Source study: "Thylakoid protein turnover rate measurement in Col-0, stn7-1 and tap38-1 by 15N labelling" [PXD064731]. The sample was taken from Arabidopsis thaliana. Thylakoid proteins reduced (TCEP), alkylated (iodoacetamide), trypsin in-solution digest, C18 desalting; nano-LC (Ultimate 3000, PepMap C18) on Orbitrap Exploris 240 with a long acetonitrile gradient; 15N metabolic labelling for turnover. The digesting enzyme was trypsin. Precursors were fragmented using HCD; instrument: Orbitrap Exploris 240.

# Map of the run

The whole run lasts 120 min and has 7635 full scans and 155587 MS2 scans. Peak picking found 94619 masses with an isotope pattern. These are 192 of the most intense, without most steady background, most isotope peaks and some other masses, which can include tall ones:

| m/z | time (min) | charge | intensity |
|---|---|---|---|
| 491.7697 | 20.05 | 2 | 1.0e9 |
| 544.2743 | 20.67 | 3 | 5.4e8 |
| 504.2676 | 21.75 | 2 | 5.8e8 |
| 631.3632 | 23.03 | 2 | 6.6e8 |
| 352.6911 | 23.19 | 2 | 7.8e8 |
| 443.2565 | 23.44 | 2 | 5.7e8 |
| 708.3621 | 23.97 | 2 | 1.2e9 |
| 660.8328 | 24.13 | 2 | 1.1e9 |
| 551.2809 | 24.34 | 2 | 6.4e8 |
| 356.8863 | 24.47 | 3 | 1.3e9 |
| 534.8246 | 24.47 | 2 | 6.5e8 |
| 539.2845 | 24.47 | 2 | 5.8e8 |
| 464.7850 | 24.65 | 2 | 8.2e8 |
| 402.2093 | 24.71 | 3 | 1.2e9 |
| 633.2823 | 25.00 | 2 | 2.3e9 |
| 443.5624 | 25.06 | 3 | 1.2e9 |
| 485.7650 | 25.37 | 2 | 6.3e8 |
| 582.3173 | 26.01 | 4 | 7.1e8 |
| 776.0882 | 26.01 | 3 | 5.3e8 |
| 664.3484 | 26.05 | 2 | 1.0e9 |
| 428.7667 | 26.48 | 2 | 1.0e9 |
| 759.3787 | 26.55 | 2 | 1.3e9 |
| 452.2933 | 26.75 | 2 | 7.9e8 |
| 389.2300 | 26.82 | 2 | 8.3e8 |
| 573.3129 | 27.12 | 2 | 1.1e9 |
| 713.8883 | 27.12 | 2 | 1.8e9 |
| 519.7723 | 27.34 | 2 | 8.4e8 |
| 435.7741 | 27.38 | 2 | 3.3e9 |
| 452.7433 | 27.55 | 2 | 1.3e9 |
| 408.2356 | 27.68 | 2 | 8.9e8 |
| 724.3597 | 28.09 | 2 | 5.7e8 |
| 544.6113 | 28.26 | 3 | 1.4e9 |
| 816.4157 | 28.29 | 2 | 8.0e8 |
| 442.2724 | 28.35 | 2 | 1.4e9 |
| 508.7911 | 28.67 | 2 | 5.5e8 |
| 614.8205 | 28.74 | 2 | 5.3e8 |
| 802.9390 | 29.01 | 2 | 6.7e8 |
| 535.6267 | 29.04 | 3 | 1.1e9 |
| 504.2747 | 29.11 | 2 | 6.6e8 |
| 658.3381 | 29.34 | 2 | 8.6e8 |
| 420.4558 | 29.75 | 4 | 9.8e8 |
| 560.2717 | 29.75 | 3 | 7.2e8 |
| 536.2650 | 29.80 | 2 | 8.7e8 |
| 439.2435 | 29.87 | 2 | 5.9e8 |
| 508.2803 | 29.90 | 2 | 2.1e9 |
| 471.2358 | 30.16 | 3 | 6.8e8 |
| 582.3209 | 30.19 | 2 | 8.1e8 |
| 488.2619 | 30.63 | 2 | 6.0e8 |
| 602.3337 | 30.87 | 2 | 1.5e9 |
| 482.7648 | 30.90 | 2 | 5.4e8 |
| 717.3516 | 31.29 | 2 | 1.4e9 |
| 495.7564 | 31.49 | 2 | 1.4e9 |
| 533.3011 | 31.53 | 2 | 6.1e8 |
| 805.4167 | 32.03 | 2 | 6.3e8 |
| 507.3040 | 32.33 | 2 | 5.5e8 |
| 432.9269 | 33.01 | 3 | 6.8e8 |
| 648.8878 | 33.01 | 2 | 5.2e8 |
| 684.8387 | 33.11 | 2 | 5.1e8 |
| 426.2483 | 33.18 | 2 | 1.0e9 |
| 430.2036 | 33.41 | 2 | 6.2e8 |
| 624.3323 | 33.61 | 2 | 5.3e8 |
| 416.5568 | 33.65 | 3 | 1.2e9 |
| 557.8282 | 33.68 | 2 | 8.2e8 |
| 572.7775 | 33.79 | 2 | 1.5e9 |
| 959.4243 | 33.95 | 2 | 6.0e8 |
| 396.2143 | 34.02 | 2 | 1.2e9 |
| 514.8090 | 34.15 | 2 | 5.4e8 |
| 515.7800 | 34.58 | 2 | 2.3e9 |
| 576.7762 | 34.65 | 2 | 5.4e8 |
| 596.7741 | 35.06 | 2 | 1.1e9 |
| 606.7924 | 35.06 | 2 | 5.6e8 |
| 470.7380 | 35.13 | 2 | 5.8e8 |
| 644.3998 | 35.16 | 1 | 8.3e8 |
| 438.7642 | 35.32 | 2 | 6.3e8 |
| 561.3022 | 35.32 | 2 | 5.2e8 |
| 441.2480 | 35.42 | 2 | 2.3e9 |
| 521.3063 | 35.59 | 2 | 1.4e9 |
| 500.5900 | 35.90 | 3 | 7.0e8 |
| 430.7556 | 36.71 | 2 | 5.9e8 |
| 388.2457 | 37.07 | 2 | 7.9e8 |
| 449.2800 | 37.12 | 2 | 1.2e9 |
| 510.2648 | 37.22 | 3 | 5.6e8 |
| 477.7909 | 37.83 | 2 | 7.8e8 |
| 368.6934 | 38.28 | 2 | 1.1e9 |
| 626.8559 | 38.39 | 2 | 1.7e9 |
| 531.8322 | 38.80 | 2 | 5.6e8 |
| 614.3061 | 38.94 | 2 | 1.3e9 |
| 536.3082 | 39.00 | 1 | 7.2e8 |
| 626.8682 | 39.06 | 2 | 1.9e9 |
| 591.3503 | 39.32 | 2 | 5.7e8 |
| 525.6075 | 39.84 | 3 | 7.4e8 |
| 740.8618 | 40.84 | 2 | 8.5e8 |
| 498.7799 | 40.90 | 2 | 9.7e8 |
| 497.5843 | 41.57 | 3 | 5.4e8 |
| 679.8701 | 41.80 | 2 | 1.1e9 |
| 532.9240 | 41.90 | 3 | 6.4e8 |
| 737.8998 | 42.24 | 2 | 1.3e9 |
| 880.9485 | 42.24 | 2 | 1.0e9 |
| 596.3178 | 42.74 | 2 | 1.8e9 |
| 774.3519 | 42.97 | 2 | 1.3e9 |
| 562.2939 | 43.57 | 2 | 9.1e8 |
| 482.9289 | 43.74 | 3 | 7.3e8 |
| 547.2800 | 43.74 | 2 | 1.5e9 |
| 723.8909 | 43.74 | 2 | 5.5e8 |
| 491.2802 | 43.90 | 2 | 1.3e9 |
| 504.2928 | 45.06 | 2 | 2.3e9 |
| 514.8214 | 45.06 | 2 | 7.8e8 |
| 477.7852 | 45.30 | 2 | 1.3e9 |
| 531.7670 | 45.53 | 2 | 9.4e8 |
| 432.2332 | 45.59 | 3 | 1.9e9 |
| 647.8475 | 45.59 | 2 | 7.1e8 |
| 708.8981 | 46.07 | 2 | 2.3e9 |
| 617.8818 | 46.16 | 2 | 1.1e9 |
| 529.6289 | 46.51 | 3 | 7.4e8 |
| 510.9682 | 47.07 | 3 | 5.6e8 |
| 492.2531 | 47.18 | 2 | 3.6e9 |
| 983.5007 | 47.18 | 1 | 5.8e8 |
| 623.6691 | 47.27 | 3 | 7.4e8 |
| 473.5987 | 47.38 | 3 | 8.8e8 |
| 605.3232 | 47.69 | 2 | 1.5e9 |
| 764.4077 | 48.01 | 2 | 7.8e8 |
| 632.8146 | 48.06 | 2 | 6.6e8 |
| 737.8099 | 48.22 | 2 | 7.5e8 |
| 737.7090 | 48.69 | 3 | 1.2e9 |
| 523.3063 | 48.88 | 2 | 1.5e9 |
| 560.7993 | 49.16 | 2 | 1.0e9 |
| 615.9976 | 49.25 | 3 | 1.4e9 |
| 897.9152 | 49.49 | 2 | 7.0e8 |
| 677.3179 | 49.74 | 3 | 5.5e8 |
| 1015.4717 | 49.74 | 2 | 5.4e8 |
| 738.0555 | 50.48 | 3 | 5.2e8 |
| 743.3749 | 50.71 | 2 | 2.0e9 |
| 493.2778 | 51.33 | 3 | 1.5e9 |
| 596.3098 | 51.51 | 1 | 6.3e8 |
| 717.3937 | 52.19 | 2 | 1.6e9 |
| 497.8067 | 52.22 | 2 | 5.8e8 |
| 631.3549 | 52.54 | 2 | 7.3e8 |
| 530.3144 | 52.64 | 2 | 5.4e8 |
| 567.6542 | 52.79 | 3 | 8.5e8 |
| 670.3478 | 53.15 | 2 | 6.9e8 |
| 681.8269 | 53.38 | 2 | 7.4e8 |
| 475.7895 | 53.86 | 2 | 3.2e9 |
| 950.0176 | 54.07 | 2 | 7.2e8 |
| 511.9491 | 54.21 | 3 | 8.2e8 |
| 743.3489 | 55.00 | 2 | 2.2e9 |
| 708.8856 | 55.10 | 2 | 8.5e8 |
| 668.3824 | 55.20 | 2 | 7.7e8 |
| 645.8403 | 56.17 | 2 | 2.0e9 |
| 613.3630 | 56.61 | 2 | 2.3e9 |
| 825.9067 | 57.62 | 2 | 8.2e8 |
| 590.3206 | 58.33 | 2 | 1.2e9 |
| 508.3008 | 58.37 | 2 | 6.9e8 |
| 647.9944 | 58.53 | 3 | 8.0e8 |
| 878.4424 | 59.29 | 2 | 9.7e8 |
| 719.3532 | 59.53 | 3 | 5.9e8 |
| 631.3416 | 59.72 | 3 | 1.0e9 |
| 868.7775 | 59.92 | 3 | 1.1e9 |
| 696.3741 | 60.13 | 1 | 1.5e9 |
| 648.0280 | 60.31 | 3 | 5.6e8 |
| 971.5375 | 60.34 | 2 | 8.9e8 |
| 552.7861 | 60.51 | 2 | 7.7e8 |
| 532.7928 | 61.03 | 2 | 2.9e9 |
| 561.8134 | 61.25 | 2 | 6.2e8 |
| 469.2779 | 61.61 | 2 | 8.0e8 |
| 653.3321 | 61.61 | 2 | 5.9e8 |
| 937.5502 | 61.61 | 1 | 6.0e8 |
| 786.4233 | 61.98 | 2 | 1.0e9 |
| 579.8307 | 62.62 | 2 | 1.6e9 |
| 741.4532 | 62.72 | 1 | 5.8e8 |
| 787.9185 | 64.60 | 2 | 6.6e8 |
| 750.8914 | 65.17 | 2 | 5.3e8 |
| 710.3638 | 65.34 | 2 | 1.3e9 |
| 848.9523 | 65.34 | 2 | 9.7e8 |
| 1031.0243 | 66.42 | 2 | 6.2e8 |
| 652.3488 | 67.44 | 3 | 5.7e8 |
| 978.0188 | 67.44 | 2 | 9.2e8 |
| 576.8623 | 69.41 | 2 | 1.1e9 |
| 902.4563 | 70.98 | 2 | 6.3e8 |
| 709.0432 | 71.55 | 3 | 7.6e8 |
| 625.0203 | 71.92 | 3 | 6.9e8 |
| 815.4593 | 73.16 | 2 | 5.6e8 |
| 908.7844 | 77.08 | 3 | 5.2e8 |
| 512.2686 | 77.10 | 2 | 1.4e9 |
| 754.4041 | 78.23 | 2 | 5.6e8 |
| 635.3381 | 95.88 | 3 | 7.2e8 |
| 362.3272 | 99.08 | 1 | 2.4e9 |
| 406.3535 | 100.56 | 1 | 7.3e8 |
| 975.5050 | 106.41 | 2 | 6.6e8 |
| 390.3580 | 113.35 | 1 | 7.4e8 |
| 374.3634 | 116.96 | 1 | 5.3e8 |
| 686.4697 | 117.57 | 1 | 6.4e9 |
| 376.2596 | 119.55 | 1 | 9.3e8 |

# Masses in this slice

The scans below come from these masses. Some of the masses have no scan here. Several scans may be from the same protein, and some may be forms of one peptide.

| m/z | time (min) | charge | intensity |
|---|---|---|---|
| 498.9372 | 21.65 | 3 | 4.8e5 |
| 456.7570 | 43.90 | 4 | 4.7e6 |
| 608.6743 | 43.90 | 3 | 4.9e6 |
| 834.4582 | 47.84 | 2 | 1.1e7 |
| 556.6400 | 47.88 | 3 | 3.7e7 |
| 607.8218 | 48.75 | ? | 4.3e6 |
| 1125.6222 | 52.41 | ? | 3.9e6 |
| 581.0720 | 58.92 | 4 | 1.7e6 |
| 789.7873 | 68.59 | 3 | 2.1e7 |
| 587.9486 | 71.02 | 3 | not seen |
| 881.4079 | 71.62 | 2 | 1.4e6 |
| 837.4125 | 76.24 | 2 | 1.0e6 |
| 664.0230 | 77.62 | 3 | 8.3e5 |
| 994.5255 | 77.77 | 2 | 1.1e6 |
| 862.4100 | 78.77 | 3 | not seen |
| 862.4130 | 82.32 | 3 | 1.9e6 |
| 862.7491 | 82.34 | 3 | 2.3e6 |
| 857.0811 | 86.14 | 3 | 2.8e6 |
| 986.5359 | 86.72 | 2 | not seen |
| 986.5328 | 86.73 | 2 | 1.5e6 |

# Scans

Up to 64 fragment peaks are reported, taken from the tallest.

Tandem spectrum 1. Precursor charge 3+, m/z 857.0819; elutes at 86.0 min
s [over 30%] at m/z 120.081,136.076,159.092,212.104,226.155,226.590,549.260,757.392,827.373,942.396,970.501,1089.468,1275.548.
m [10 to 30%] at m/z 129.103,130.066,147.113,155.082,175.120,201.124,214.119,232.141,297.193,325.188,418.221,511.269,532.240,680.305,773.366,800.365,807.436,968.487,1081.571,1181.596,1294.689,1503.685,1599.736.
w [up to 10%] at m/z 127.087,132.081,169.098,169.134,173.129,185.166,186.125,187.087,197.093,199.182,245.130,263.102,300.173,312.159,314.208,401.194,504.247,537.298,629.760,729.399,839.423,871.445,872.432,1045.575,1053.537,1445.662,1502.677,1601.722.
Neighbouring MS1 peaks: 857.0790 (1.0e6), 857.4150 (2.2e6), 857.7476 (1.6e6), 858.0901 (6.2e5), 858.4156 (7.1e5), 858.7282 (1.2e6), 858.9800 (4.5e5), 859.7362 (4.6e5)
Leading candidate: VNPKPDVGYPGGLWFDFMMWGR
Est. probability: 99%
Other possibilities: -
From: Photosystem I chlorophyll a/b-binding protein 6, chloroplastic (LHCA6, Q8LCQ4)
Assigned peaks: 120.081 [imm(F)], 127.087 [internal PG-CO], 136.076 [imm(Y)], 155.082 [internal PG], 159.092 [imm(W)], 175.120 [y1+], 186.125 [a2+], 197.093 [b2-NH3+], 212.104 [internal NP], 214.119 [b2+], 226.155 [internal PK], 232.141 [y2+], 263.102 [internal FD], 300.173 [internal LW], 312.159 [internal PDV], 325.188 [internal PGGL], 401.194 [y3-NH3+], 418.221 [y3+], 511.269 [internal PGGLW], 532.240 [y4-NH3+], 549.260 [y4+], 629.760 [y9-NH3++], 680.305 [y5+], 800.365 [y13++], 807.436 [b8+], 827.373 [y6+], 942.396 [y7+], 970.501 [b9+], 1089.468 [y8+], 1181.596 [b12+], 1275.548 [y9+], 1294.689 [b13+], 1445.662 [y11+], 1502.677 [y12+], 1503.685 [y12+ isotope], 1599.736 [y13+]

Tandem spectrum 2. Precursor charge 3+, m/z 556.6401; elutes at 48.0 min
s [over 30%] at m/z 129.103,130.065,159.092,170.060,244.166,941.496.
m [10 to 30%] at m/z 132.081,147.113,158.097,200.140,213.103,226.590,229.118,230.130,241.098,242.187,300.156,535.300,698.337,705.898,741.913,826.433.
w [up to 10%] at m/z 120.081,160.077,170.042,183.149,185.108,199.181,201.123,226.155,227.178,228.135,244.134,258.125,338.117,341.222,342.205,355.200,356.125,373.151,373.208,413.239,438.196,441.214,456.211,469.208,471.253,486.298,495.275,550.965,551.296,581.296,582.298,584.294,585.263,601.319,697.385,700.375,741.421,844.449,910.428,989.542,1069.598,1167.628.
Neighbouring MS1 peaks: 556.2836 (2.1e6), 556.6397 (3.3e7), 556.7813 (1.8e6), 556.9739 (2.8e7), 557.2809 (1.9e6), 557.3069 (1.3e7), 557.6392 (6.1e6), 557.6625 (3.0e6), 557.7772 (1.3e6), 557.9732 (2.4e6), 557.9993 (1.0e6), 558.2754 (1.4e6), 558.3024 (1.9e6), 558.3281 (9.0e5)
Leading candidate: WADLIKPGSVDIEPK
Est. probability: 99%
Other possibilities: -
From: Photosystem I chlorophyll a/b-binding protein 6, chloroplastic (LHCA6, Q8LCQ4)
Assigned peaks: 129.103 [y1-H2O+], 147.113 [y1+], 159.092 [imm(W)], 199.181 [internal LI-CO], 201.123 [internal DL-CO], 226.155 [y2-H2O+], 227.178 [internal LI], 229.118 [internal DL], 230.130 [a2+], 242.187 [internal IK], 244.166 [y2+], 258.125 [b2+], 300.156 [internal ADL], 342.205 [internal DLI], 355.200 [y3-H2O+], 373.151 [b3+], 373.208 [y3+], 413.239 [internal ADLI], 456.211 [internal PGSVD], 471.253 [y9++], 486.298 [y4+], 535.300 [y10++], 550.965 [prec-NH3+++], 584.294 [y5-NH3+], 601.319 [y5+], 697.385 [y13-NH3++], 705.898 [y13++], 741.421 [y14++], 826.433 [y8-H2O+], 844.449 [y8+], 941.496 [y9+], 1069.598 [y10+]

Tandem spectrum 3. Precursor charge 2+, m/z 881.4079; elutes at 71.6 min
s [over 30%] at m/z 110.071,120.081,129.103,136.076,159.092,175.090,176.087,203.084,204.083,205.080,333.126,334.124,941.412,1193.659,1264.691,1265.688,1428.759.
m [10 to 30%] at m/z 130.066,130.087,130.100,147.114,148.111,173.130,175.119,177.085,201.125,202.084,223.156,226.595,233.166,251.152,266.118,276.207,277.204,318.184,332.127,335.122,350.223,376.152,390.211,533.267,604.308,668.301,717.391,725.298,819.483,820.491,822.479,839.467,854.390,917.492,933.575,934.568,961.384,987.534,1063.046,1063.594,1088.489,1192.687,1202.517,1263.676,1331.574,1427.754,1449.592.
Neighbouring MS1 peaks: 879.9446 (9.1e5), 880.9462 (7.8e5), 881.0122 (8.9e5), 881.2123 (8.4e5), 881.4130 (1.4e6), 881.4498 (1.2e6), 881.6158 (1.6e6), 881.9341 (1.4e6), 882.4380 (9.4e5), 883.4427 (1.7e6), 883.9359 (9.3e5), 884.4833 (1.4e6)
Leading candidate: LGFIENFSWYDAGSR
Est. probability: 90%
Other possibilities: -
From: Photosystem I chlorophyll a/b-binding protein 6, chloroplastic (LHCA6, Q8LCQ4)
Assigned peaks: 120.081 [imm(F)], 136.076 [imm(Y)], 159.092 [imm(W)], 175.119 [y1+], 318.184 [b3+], 390.211 [y4+], 668.301 [y6+], 854.390 [y7+], 941.412 [y8+], 1088.489 [y9+], 1202.517 [y10+], 1331.574 [y11+]

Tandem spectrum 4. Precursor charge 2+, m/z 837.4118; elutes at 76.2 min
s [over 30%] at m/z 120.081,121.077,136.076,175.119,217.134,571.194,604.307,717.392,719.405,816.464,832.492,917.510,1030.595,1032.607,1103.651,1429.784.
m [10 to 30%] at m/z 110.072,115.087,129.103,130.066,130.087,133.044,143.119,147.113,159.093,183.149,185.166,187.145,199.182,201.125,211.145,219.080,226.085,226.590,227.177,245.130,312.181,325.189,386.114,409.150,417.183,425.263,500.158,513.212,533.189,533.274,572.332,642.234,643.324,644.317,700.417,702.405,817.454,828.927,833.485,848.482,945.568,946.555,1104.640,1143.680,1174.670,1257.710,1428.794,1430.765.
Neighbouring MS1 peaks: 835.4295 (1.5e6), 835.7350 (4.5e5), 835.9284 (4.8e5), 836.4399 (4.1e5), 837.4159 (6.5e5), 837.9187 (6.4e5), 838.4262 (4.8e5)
Leading candidate: (-17.03)-QNC(+57.02)NAASLLFFLHR
Est. probability: 99%
Other possibilities: -
From: AP-1 complex subunit mu-2 (AP1M2, O22715) (or a close relative)
Assigned peaks: 110.072 [imm(H)], 120.081 [imm(F)], 133.044 [imm(C(cam))], 175.119 [y1+], 226.085 [b2+], 312.181 [y2+], 386.114 [b3+], 425.263 [y3+], 500.158 [b4+], 571.194 [b5+], 572.332 [y4+], 642.234 [b6+], 719.405 [y5+], 832.492 [y6+], 945.568 [y7+], 1032.607 [y8+], 1103.651 [y9+], 1174.670 [y10+]

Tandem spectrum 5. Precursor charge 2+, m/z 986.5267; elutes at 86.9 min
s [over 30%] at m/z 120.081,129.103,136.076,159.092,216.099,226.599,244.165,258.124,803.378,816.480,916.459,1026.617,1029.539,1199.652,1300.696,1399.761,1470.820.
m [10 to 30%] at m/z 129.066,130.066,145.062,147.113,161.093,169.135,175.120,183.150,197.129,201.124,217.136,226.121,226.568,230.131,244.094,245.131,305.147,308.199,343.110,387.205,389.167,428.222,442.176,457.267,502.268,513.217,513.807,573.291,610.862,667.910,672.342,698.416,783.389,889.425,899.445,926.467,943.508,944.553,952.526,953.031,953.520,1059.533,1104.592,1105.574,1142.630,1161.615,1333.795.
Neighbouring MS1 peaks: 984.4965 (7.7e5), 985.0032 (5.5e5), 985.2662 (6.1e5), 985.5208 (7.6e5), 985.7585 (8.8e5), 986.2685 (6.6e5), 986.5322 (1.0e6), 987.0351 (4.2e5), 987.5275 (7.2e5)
Leading candidate: WAMLAVTGIIIPEC(+57.02)LER
Est. probability: 99%
Other possibilities: -
From: Photosystem I chlorophyll a/b-binding protein 6, chloroplastic (LHCA6, Q8LCQ4)
Assigned peaks: 159.092 [imm(W)], 175.120 [y1+], 230.131 [a2+], 258.124 [b2+], 387.205 [internal AMLA], 389.167 [b3+], 573.291 [b5+], 672.342 [b6+], 803.378 [y6+], 899.445 [y7-NH3+], 916.459 [y7+], 943.508 [b9+], 1029.539 [y8+], 1142.630 [y9+], 1199.652 [y10+], 1300.696 [y11+], 1399.761 [y12+], 1470.820 [y13+]

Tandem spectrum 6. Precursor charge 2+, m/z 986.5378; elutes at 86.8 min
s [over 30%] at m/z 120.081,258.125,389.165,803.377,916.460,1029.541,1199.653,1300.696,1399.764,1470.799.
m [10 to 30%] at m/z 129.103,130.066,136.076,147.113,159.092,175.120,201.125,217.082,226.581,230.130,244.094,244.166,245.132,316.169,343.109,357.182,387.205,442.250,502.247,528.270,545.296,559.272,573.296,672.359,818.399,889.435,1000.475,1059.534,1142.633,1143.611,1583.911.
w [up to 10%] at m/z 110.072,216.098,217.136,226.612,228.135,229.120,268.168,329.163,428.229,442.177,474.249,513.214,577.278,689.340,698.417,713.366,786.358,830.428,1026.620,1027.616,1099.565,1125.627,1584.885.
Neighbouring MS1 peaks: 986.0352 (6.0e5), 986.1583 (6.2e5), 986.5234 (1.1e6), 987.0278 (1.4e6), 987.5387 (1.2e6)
Same precursor as scan 5 and at about the same time. The peaks in common include scan 5's y6+, y7+, y8+, y9+, y10+, y11+, y12+ and y13+.
Leading candidate: WAMLAVTGIIIPEC(+57.02)LER
Est. probability: 90%
Other possibilities: -
From: Photosystem I chlorophyll a/b-binding protein 6, chloroplastic (LHCA6, Q8LCQ4)
Assigned peaks: 159.092 [imm(W)], 175.120 [y1+], 201.125 [internal VT], 217.136 [internal ML-CO], 230.130 [a2+], 245.132 [internal ML], 258.125 [b2+], 316.169 [internal AML], 389.165 [b3+], 502.247 [b4+], 545.296 [a5+], 559.272 [y4-H2O+], 573.296 [b5+], 577.278 [y4+], 672.359 [b6+], 786.358 [y6-NH3+], 803.377 [y6+], 830.428 [b8+], 916.460 [y7+], 1029.541 [y8+], 1142.633 [y9+], 1199.653 [y10+], 1300.696 [y11+], 1399.764 [y12+], 1470.799 [y13+], 1583.911 [y14+]

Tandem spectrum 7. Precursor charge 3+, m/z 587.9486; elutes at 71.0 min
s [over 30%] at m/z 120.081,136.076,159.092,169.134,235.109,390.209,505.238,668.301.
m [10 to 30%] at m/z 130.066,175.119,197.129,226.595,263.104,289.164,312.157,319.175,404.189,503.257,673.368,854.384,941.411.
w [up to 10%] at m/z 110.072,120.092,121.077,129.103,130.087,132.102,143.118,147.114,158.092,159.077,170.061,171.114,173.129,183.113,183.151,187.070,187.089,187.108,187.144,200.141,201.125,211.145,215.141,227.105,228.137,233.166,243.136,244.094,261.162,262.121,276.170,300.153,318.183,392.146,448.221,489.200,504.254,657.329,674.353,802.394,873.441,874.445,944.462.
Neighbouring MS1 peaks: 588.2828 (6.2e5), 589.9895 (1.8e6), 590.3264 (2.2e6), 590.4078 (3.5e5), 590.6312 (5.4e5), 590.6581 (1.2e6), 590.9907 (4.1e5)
Same neutral mass as scan 3, at another charge. Recurring here: scan 3's b3+, y1+, y4+, y6+, y7+ and y8+.
Leading candidate: LGFIENFSWYDAGSR
Est. probability: 99%
Other possibilities: -
From: Photosystem I chlorophyll a/b-binding protein 6, chloroplastic (LHCA6, Q8LCQ4)
Assigned peaks: 120.081 [imm(F)], 136.076 [imm(Y)], 143.118 [a2+], 158.092 [y1-NH3+], 159.077 [internal DA-CO], 159.092 [imm(W)], 171.114 [b2+], 175.119 [y1+], 187.070 [internal DA], 215.141 [internal IE-CO], 233.166 [internal FI-CO], 235.109 [internal FS], 243.136 [internal IE], 244.094 [internal EN], 261.162 [internal FI], 262.121 [internal NF], 318.183 [b3+], 319.175 [y3+], 390.209 [y4+], 505.238 [y5+], 657.329 [b6-NH3+], 668.301 [y6+], 674.353 [b6+], 854.384 [y7+], 941.411 [y8+]

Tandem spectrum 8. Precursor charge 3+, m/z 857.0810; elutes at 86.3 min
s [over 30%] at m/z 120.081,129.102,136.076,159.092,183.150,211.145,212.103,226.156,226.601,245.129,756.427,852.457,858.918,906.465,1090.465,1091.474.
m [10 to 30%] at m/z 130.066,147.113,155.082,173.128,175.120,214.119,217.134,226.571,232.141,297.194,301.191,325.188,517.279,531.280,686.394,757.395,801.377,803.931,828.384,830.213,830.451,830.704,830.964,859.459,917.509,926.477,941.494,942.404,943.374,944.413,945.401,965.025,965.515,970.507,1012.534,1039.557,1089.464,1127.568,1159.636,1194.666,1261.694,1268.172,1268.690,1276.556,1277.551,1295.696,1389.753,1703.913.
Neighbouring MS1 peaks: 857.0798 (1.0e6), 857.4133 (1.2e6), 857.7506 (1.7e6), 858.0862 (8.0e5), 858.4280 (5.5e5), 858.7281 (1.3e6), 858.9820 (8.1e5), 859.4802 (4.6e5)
Same precursor as scan 1 and at about the same time. Shared peaks include that scan's b2+, b9+, y1+, y2+, y7+ and y8+.
Leading candidate: VNPKPDVGYPGGLWFDFMMWGR
Est. probability: 90%
Other possibilities: -
From: Photosystem I chlorophyll a/b-binding protein 6, chloroplastic (LHCA6, Q8LCQ4)
Assigned peaks: 120.081 [imm(F)], 136.076 [imm(Y)], 159.092 [imm(W)], 175.120 [y1+], 212.103 [internal PGG], 214.119 [b2+], 232.141 [y2+], 325.188 [internal PGGL], 942.404 [y7+], 970.507 [b9+], 1089.464 [y8+], 1090.465 [y8+ isotope], 1091.474 [y8+ 2nd isotope]

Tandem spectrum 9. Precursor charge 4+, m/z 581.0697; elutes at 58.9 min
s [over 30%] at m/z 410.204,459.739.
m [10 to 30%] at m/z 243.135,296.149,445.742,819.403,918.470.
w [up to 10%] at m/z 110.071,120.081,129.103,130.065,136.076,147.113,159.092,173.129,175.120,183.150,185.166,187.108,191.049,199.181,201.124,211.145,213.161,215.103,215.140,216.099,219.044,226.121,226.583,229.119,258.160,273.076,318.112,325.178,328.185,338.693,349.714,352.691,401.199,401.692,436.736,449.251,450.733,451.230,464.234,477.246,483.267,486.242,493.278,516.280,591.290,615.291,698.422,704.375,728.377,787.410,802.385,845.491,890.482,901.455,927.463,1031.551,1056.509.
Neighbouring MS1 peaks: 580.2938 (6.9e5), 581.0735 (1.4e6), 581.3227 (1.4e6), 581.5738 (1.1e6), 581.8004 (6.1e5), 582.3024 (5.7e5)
Leading candidate: LSTQVKPLIWVEAQIESHSR
Est. probability: 90%
Other possibilities: -
From: AP-1 complex subunit mu-2 (AP1M2, O22715)
Assigned peaks: 110.071 [imm(H)], 159.092 [imm(W)], 173.129 [a2+], 175.120 [y1+], 201.124 [b2+], 464.234 [y8++], 486.242 [y4+], 615.291 [y5+], 728.377 [y6+], 845.491 [b15-NH3++], 927.463 [y8+], 1056.509 [y9+]

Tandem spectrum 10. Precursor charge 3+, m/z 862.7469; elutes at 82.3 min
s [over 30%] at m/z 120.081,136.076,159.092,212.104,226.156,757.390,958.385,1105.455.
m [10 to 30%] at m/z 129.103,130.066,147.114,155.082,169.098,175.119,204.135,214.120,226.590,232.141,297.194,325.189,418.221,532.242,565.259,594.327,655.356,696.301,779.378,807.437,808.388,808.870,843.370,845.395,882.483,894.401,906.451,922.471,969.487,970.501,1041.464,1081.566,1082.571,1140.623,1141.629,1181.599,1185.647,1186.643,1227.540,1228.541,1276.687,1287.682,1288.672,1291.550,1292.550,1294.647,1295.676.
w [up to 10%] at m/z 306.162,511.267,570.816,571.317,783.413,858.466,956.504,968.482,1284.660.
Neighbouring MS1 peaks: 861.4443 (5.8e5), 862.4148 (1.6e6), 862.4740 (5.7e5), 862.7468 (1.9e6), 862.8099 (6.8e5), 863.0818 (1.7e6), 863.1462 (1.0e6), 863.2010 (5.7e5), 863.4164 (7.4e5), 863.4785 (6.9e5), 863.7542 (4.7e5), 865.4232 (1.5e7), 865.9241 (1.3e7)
Leading candidate: VNPKPDVGYPGGLWFDFMM(+15.99)WGR as its M+1 isotope
Est. probability: 90%
Other possibilities: -
From: Photosystem I chlorophyll a/b-binding protein 6, chloroplastic (LHCA6, Q8LCQ4)
Assigned peaks: 120.081 [imm(F)], 136.076 [imm(Y)], 159.092 [imm(W)], 175.119 [y1+], 212.104 [internal PGG], 214.120 [b2+], 232.141 [y2+], 325.189 [internal PGGL], 418.221 [y3+], 511.267 [internal PGGLW], 532.242 [internal PDVGY], 565.259 [y4+], 594.327 [internal PKPDVG], 696.301 [y5+], 807.437 [b8+], 843.370 [y6+], 894.401 [y7-CH4SO+], 958.385 [y7+], 970.501 [b9+], 1041.464 [y8-CH4SO+], 1105.455 [y8+], 1181.599 [b12+], 1227.540 [y9-CH4SO+], 1228.541 [y9-CH4SO+ isotope], 1276.687 [b13-H2O+], 1291.550 [y9+], 1292.550 [y9+ isotope]

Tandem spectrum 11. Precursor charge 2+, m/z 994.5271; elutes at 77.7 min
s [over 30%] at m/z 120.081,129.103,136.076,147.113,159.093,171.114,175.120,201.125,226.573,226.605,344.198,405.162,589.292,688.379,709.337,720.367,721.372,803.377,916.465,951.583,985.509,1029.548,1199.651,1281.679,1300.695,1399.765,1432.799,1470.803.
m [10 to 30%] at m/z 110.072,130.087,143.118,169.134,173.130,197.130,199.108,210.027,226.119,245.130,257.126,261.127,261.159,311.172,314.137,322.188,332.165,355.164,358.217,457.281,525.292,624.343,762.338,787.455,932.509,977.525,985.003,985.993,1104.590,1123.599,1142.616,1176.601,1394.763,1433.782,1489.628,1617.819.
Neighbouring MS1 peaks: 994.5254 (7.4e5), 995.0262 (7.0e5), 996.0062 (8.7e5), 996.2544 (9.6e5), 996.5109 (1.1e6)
Relative to scan 6, the neutral mass is about 15.98 Da heavier. Shared peaks include that scan's y6+, y7+, y8+, y9+, y10+, y11+, y12+ and y13+.
Leading candidate: WAM(+15.99)LAVTGIIIPEC(+57.02)LER
Est. probability: 99%
Other possibilities: -
From: Photosystem I chlorophyll a/b-binding protein 6, chloroplastic (LHCA6, Q8LCQ4)
Assigned peaks: 159.093 [imm(W)], 175.120 [y1+], 332.165 [internal AM(+15.99)L], 405.162 [b3+], 589.292 [b5+], 803.377 [y6+], 916.465 [y7+], 985.509 [prec-H2O++], 1029.548 [y8+], 1142.616 [y9+], 1199.651 [y10+], 1300.695 [y11+], 1399.765 [y12+], 1470.803 [y13+]

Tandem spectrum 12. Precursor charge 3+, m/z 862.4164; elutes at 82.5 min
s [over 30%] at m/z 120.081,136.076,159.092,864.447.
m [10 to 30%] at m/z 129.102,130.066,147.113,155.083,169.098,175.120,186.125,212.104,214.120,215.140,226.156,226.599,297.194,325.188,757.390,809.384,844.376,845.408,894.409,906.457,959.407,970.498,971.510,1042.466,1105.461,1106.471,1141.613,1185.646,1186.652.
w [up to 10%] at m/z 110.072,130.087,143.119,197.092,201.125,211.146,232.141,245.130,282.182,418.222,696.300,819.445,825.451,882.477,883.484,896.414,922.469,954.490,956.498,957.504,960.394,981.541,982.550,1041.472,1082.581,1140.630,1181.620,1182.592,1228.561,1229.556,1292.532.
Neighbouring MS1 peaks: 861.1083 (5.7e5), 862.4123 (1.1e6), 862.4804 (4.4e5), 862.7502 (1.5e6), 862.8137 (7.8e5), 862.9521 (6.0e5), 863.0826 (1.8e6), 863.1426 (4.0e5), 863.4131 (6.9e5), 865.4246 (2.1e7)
Leading candidate: VNPKPDVGYPGGLWFDFM(+15.99)MWGR
Est. probability: 45%
Other possibilities: VNPKPDVGYPGGLWFDFMM(+15.99)WGR (40%)
Localization is not certain.
From: Photosystem I chlorophyll a/b-binding protein 6, chloroplastic (LHCA6, Q8LCQ4)
Assigned peaks under the best match: 120.081 [imm(F)], 136.076 [imm(Y)], 159.092 [imm(W)], 175.120 [y1+], 186.125 [a2+], 197.092 [b2-NH3+], 212.104 [internal PGG], 214.120 [b2+], 232.141 [y2+], 325.188 [internal PGGL], 418.222 [y3+], 696.300 [y5+], 970.498 [b9+], 971.510 [b9+ isotope], 1041.472 [y8-CH4SO+], 1105.461 [y8+]

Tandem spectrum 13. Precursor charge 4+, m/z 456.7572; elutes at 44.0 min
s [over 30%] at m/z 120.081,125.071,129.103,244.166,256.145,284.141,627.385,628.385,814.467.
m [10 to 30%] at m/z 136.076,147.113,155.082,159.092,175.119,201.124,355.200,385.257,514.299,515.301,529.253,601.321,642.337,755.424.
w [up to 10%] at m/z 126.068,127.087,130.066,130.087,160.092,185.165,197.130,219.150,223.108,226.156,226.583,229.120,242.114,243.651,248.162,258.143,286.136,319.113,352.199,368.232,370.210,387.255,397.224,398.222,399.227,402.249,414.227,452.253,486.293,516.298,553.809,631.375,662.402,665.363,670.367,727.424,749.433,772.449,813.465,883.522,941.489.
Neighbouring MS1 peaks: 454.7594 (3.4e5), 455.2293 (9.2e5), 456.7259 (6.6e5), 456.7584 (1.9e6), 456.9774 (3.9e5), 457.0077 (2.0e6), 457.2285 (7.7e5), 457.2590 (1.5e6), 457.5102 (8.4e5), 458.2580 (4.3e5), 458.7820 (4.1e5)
Relative to scan 2, this peptide measures about 156.10 Da heavier. Shared peaks include scan 2's y1+, y2+, y4+, y5+ and y9+. Shifted by that mass: scan 2's b2+ to 414.227 (b3+ here), b3+ to 529.253 (b4+ here).
Leading candidate: RWADLIKPGSVDIEPK
Est. probability: 99%
Other possibilities: -
From: Photosystem I chlorophyll a/b-binding protein 6, chloroplastic (LHCA6, Q8LCQ4)
Assigned peaks: 129.103 [y1-H2O+], 130.087 [y1-NH3+], 147.113 [y1+], 159.092 [imm(W)], 226.156 [y2-H2O+], 242.114 [internal PGS], 243.651 [y4++], 244.166 [y2+], 355.200 [y3-H2O+], 370.210 [internal KPGS], 414.227 [b3+], 452.253 [prec-H2O++++], 486.293 [y4+], 529.253 [b4+], 553.809 [b10-H2O++], 601.321 [y5+], 642.337 [b5+], 727.424 [a6+], 755.424 [b6+], 883.522 [b7+], 941.489 [y9+]

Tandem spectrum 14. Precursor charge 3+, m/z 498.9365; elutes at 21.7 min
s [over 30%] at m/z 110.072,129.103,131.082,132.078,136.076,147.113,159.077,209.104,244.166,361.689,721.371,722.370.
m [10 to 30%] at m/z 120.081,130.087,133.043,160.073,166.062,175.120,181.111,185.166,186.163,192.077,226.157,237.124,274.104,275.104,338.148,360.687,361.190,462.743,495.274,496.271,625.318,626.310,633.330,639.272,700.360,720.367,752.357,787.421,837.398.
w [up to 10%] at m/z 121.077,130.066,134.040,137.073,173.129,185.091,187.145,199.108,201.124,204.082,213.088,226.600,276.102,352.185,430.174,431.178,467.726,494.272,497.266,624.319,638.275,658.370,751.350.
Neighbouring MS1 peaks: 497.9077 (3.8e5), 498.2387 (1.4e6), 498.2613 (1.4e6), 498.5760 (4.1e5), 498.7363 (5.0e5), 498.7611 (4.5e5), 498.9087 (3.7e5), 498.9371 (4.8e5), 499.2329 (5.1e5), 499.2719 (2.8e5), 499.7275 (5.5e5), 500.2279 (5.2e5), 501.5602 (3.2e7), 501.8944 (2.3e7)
Leading candidate: TKVELSHPDAELR
Est. probability: 90%
Other possibilities: -
From: Ubiquitin C-terminal hydrolase 12 (UBP12, Q9FPT1)
Assigned peaks: 110.072 [imm(H)], 175.120 [y1+], 624.319 [y11-H2O++], 633.330 [y11++], 658.370 [b6+], 700.360 [y6+]

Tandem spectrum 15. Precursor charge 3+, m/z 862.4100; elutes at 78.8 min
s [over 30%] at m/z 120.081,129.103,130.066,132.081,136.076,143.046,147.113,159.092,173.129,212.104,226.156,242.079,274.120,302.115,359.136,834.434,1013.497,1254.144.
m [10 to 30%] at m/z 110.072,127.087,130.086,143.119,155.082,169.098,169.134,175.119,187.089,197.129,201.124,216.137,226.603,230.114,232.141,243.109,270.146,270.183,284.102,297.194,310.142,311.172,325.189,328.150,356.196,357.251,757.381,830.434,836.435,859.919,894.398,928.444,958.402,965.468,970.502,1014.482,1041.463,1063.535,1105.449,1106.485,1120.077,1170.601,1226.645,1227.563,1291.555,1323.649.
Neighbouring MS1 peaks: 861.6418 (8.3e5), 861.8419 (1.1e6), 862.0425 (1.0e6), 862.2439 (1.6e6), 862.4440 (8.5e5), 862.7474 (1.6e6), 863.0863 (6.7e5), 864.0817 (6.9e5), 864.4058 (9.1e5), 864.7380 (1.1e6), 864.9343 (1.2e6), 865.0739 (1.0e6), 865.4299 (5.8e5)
Against scan 1, this peptide measures about 15.98 Da heavier. Recurring here: scan 1's b9+, y1+ and y2+. Shifted by that mass: that scan's y7+ to 958.402.
Leading candidate: VNPKPDVGYPGGLWFDFM(+15.99)MWGR
Est. probability: 60%
Other possibilities: VNPKPDVGYPGGLWFDFMM(+15.99)WGR (30%)
Localization is not certain.
From: Photosystem I chlorophyll a/b-binding protein 6, chloroplastic (LHCA6, Q8LCQ4)
Assigned peaks under the best match: 120.081 [imm(F)], 136.076 [imm(Y)], 159.092 [imm(W)], 175.119 [y1+], 232.141 [y2+], 311.172 [b3+], 894.398 [y7-CH4SO+], 958.402 [y7+], 970.502 [b9+], 1041.463 [y8-CH4SO+]

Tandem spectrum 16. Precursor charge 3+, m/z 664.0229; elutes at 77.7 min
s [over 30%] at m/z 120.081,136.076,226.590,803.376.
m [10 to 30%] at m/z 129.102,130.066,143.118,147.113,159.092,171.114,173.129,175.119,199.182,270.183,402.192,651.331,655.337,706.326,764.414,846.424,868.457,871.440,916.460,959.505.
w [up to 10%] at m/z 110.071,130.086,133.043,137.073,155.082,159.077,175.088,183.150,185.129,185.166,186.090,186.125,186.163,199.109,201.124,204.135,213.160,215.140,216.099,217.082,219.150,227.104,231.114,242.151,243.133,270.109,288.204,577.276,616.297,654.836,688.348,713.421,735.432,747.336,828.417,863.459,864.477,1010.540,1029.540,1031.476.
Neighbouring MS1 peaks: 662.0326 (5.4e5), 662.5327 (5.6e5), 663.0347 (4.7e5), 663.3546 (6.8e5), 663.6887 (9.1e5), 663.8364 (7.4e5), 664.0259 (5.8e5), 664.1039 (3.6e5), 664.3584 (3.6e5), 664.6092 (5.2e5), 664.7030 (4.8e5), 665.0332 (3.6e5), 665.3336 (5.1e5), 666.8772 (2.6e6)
Leading candidate: WAM(+15.99)LAVTGIIIPEC(+57.02)LER as its M+2 isotope
Est. probability: 75%
Other possibilities: W(+15.99)AMLAVTGIIIPEC(+57.02)LER as its M+2 isotope (25%)
Localization is not certain.
From: Photosystem I chlorophyll a/b-binding protein 6, chloroplastic (LHCA6, Q8LCQ4)
Assigned peaks under the best match: 133.043 [imm(C(cam))], 159.092 [imm(W)], 175.119 [y1+], 402.192 [y6++], 577.276 [y4+], 688.348 [b6+], 706.326 [y5+], 803.376 [y6+], 828.417 [b8-H2O+], 846.424 [b8+], 916.460 [y7+], 959.505 [b9+], 1029.540 [y8+]

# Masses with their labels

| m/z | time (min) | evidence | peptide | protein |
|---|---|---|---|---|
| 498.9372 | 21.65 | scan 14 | TKVELSHPDAELR | UBP12 |
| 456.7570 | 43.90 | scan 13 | RWADLIKPGSVDIEPK | LHCA6 |
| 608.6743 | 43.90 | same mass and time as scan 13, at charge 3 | RWADLIKPGSVDIEPK | LHCA6 |
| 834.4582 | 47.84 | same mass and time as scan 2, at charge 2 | WADLIKPGSVDIEPK | LHCA6 |
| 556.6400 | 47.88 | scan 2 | WADLIKPGSVDIEPK | LHCA6 |
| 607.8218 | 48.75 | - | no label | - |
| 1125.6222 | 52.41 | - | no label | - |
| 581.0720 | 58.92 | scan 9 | LSTQVKPLIWVEAQIESHSR | AP1M2 |
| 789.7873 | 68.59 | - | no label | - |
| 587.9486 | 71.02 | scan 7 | LGFIENFSWYDAGSR | LHCA6 |
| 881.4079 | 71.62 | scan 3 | LGFIENFSWYDAGSR | LHCA6 |
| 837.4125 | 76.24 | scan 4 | (-17.03)-QNC(+57.02)NAASLLFFLHR | AP1M2 (or a close relative) |
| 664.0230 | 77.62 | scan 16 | WAM(+15.99)LAVTGIIIPEC(+57.02)LER as its M+2 isotope (site uncertain) | LHCA6 |
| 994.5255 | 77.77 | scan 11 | WAM(+15.99)LAVTGIIIPEC(+57.02)LER | LHCA6 |
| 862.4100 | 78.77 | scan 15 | VNPKPDVGYPGGLWFDFM(+15.99)MWGR (site uncertain) | LHCA6 |
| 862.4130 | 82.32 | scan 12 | VNPKPDVGYPGGLWFDFM(+15.99)MWGR (site uncertain) | LHCA6 |
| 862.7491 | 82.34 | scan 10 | VNPKPDVGYPGGLWFDFMM(+15.99)WGR as its M+1 isotope | LHCA6 |
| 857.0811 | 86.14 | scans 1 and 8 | VNPKPDVGYPGGLWFDFMMWGR | LHCA6 |
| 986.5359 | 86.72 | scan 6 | WAMLAVTGIIIPEC(+57.02)LER | LHCA6 |
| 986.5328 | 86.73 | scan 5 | WAMLAVTGIIIPEC(+57.02)LER | LHCA6 |

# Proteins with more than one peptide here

- Scans 1, 2, 3, 5, 6, 7, 8, 10, 11, 12, 13, 15 and 16: 5 peptides of Photosystem I chlorophyll a/b-binding protein 6, chloroplastic (LHCA6, Q8LCQ4). These scans cover residues 113-144, 168-183 and 188-209 of its 270 residues.
- Scans 4 and 9: 2 peptides of AP-1 complex subunit mu-2 (AP1M2, O22715). These scans cover residues 76-89 and 272-291 of its 428 residues. 1 of the peptides could also come from a close relative.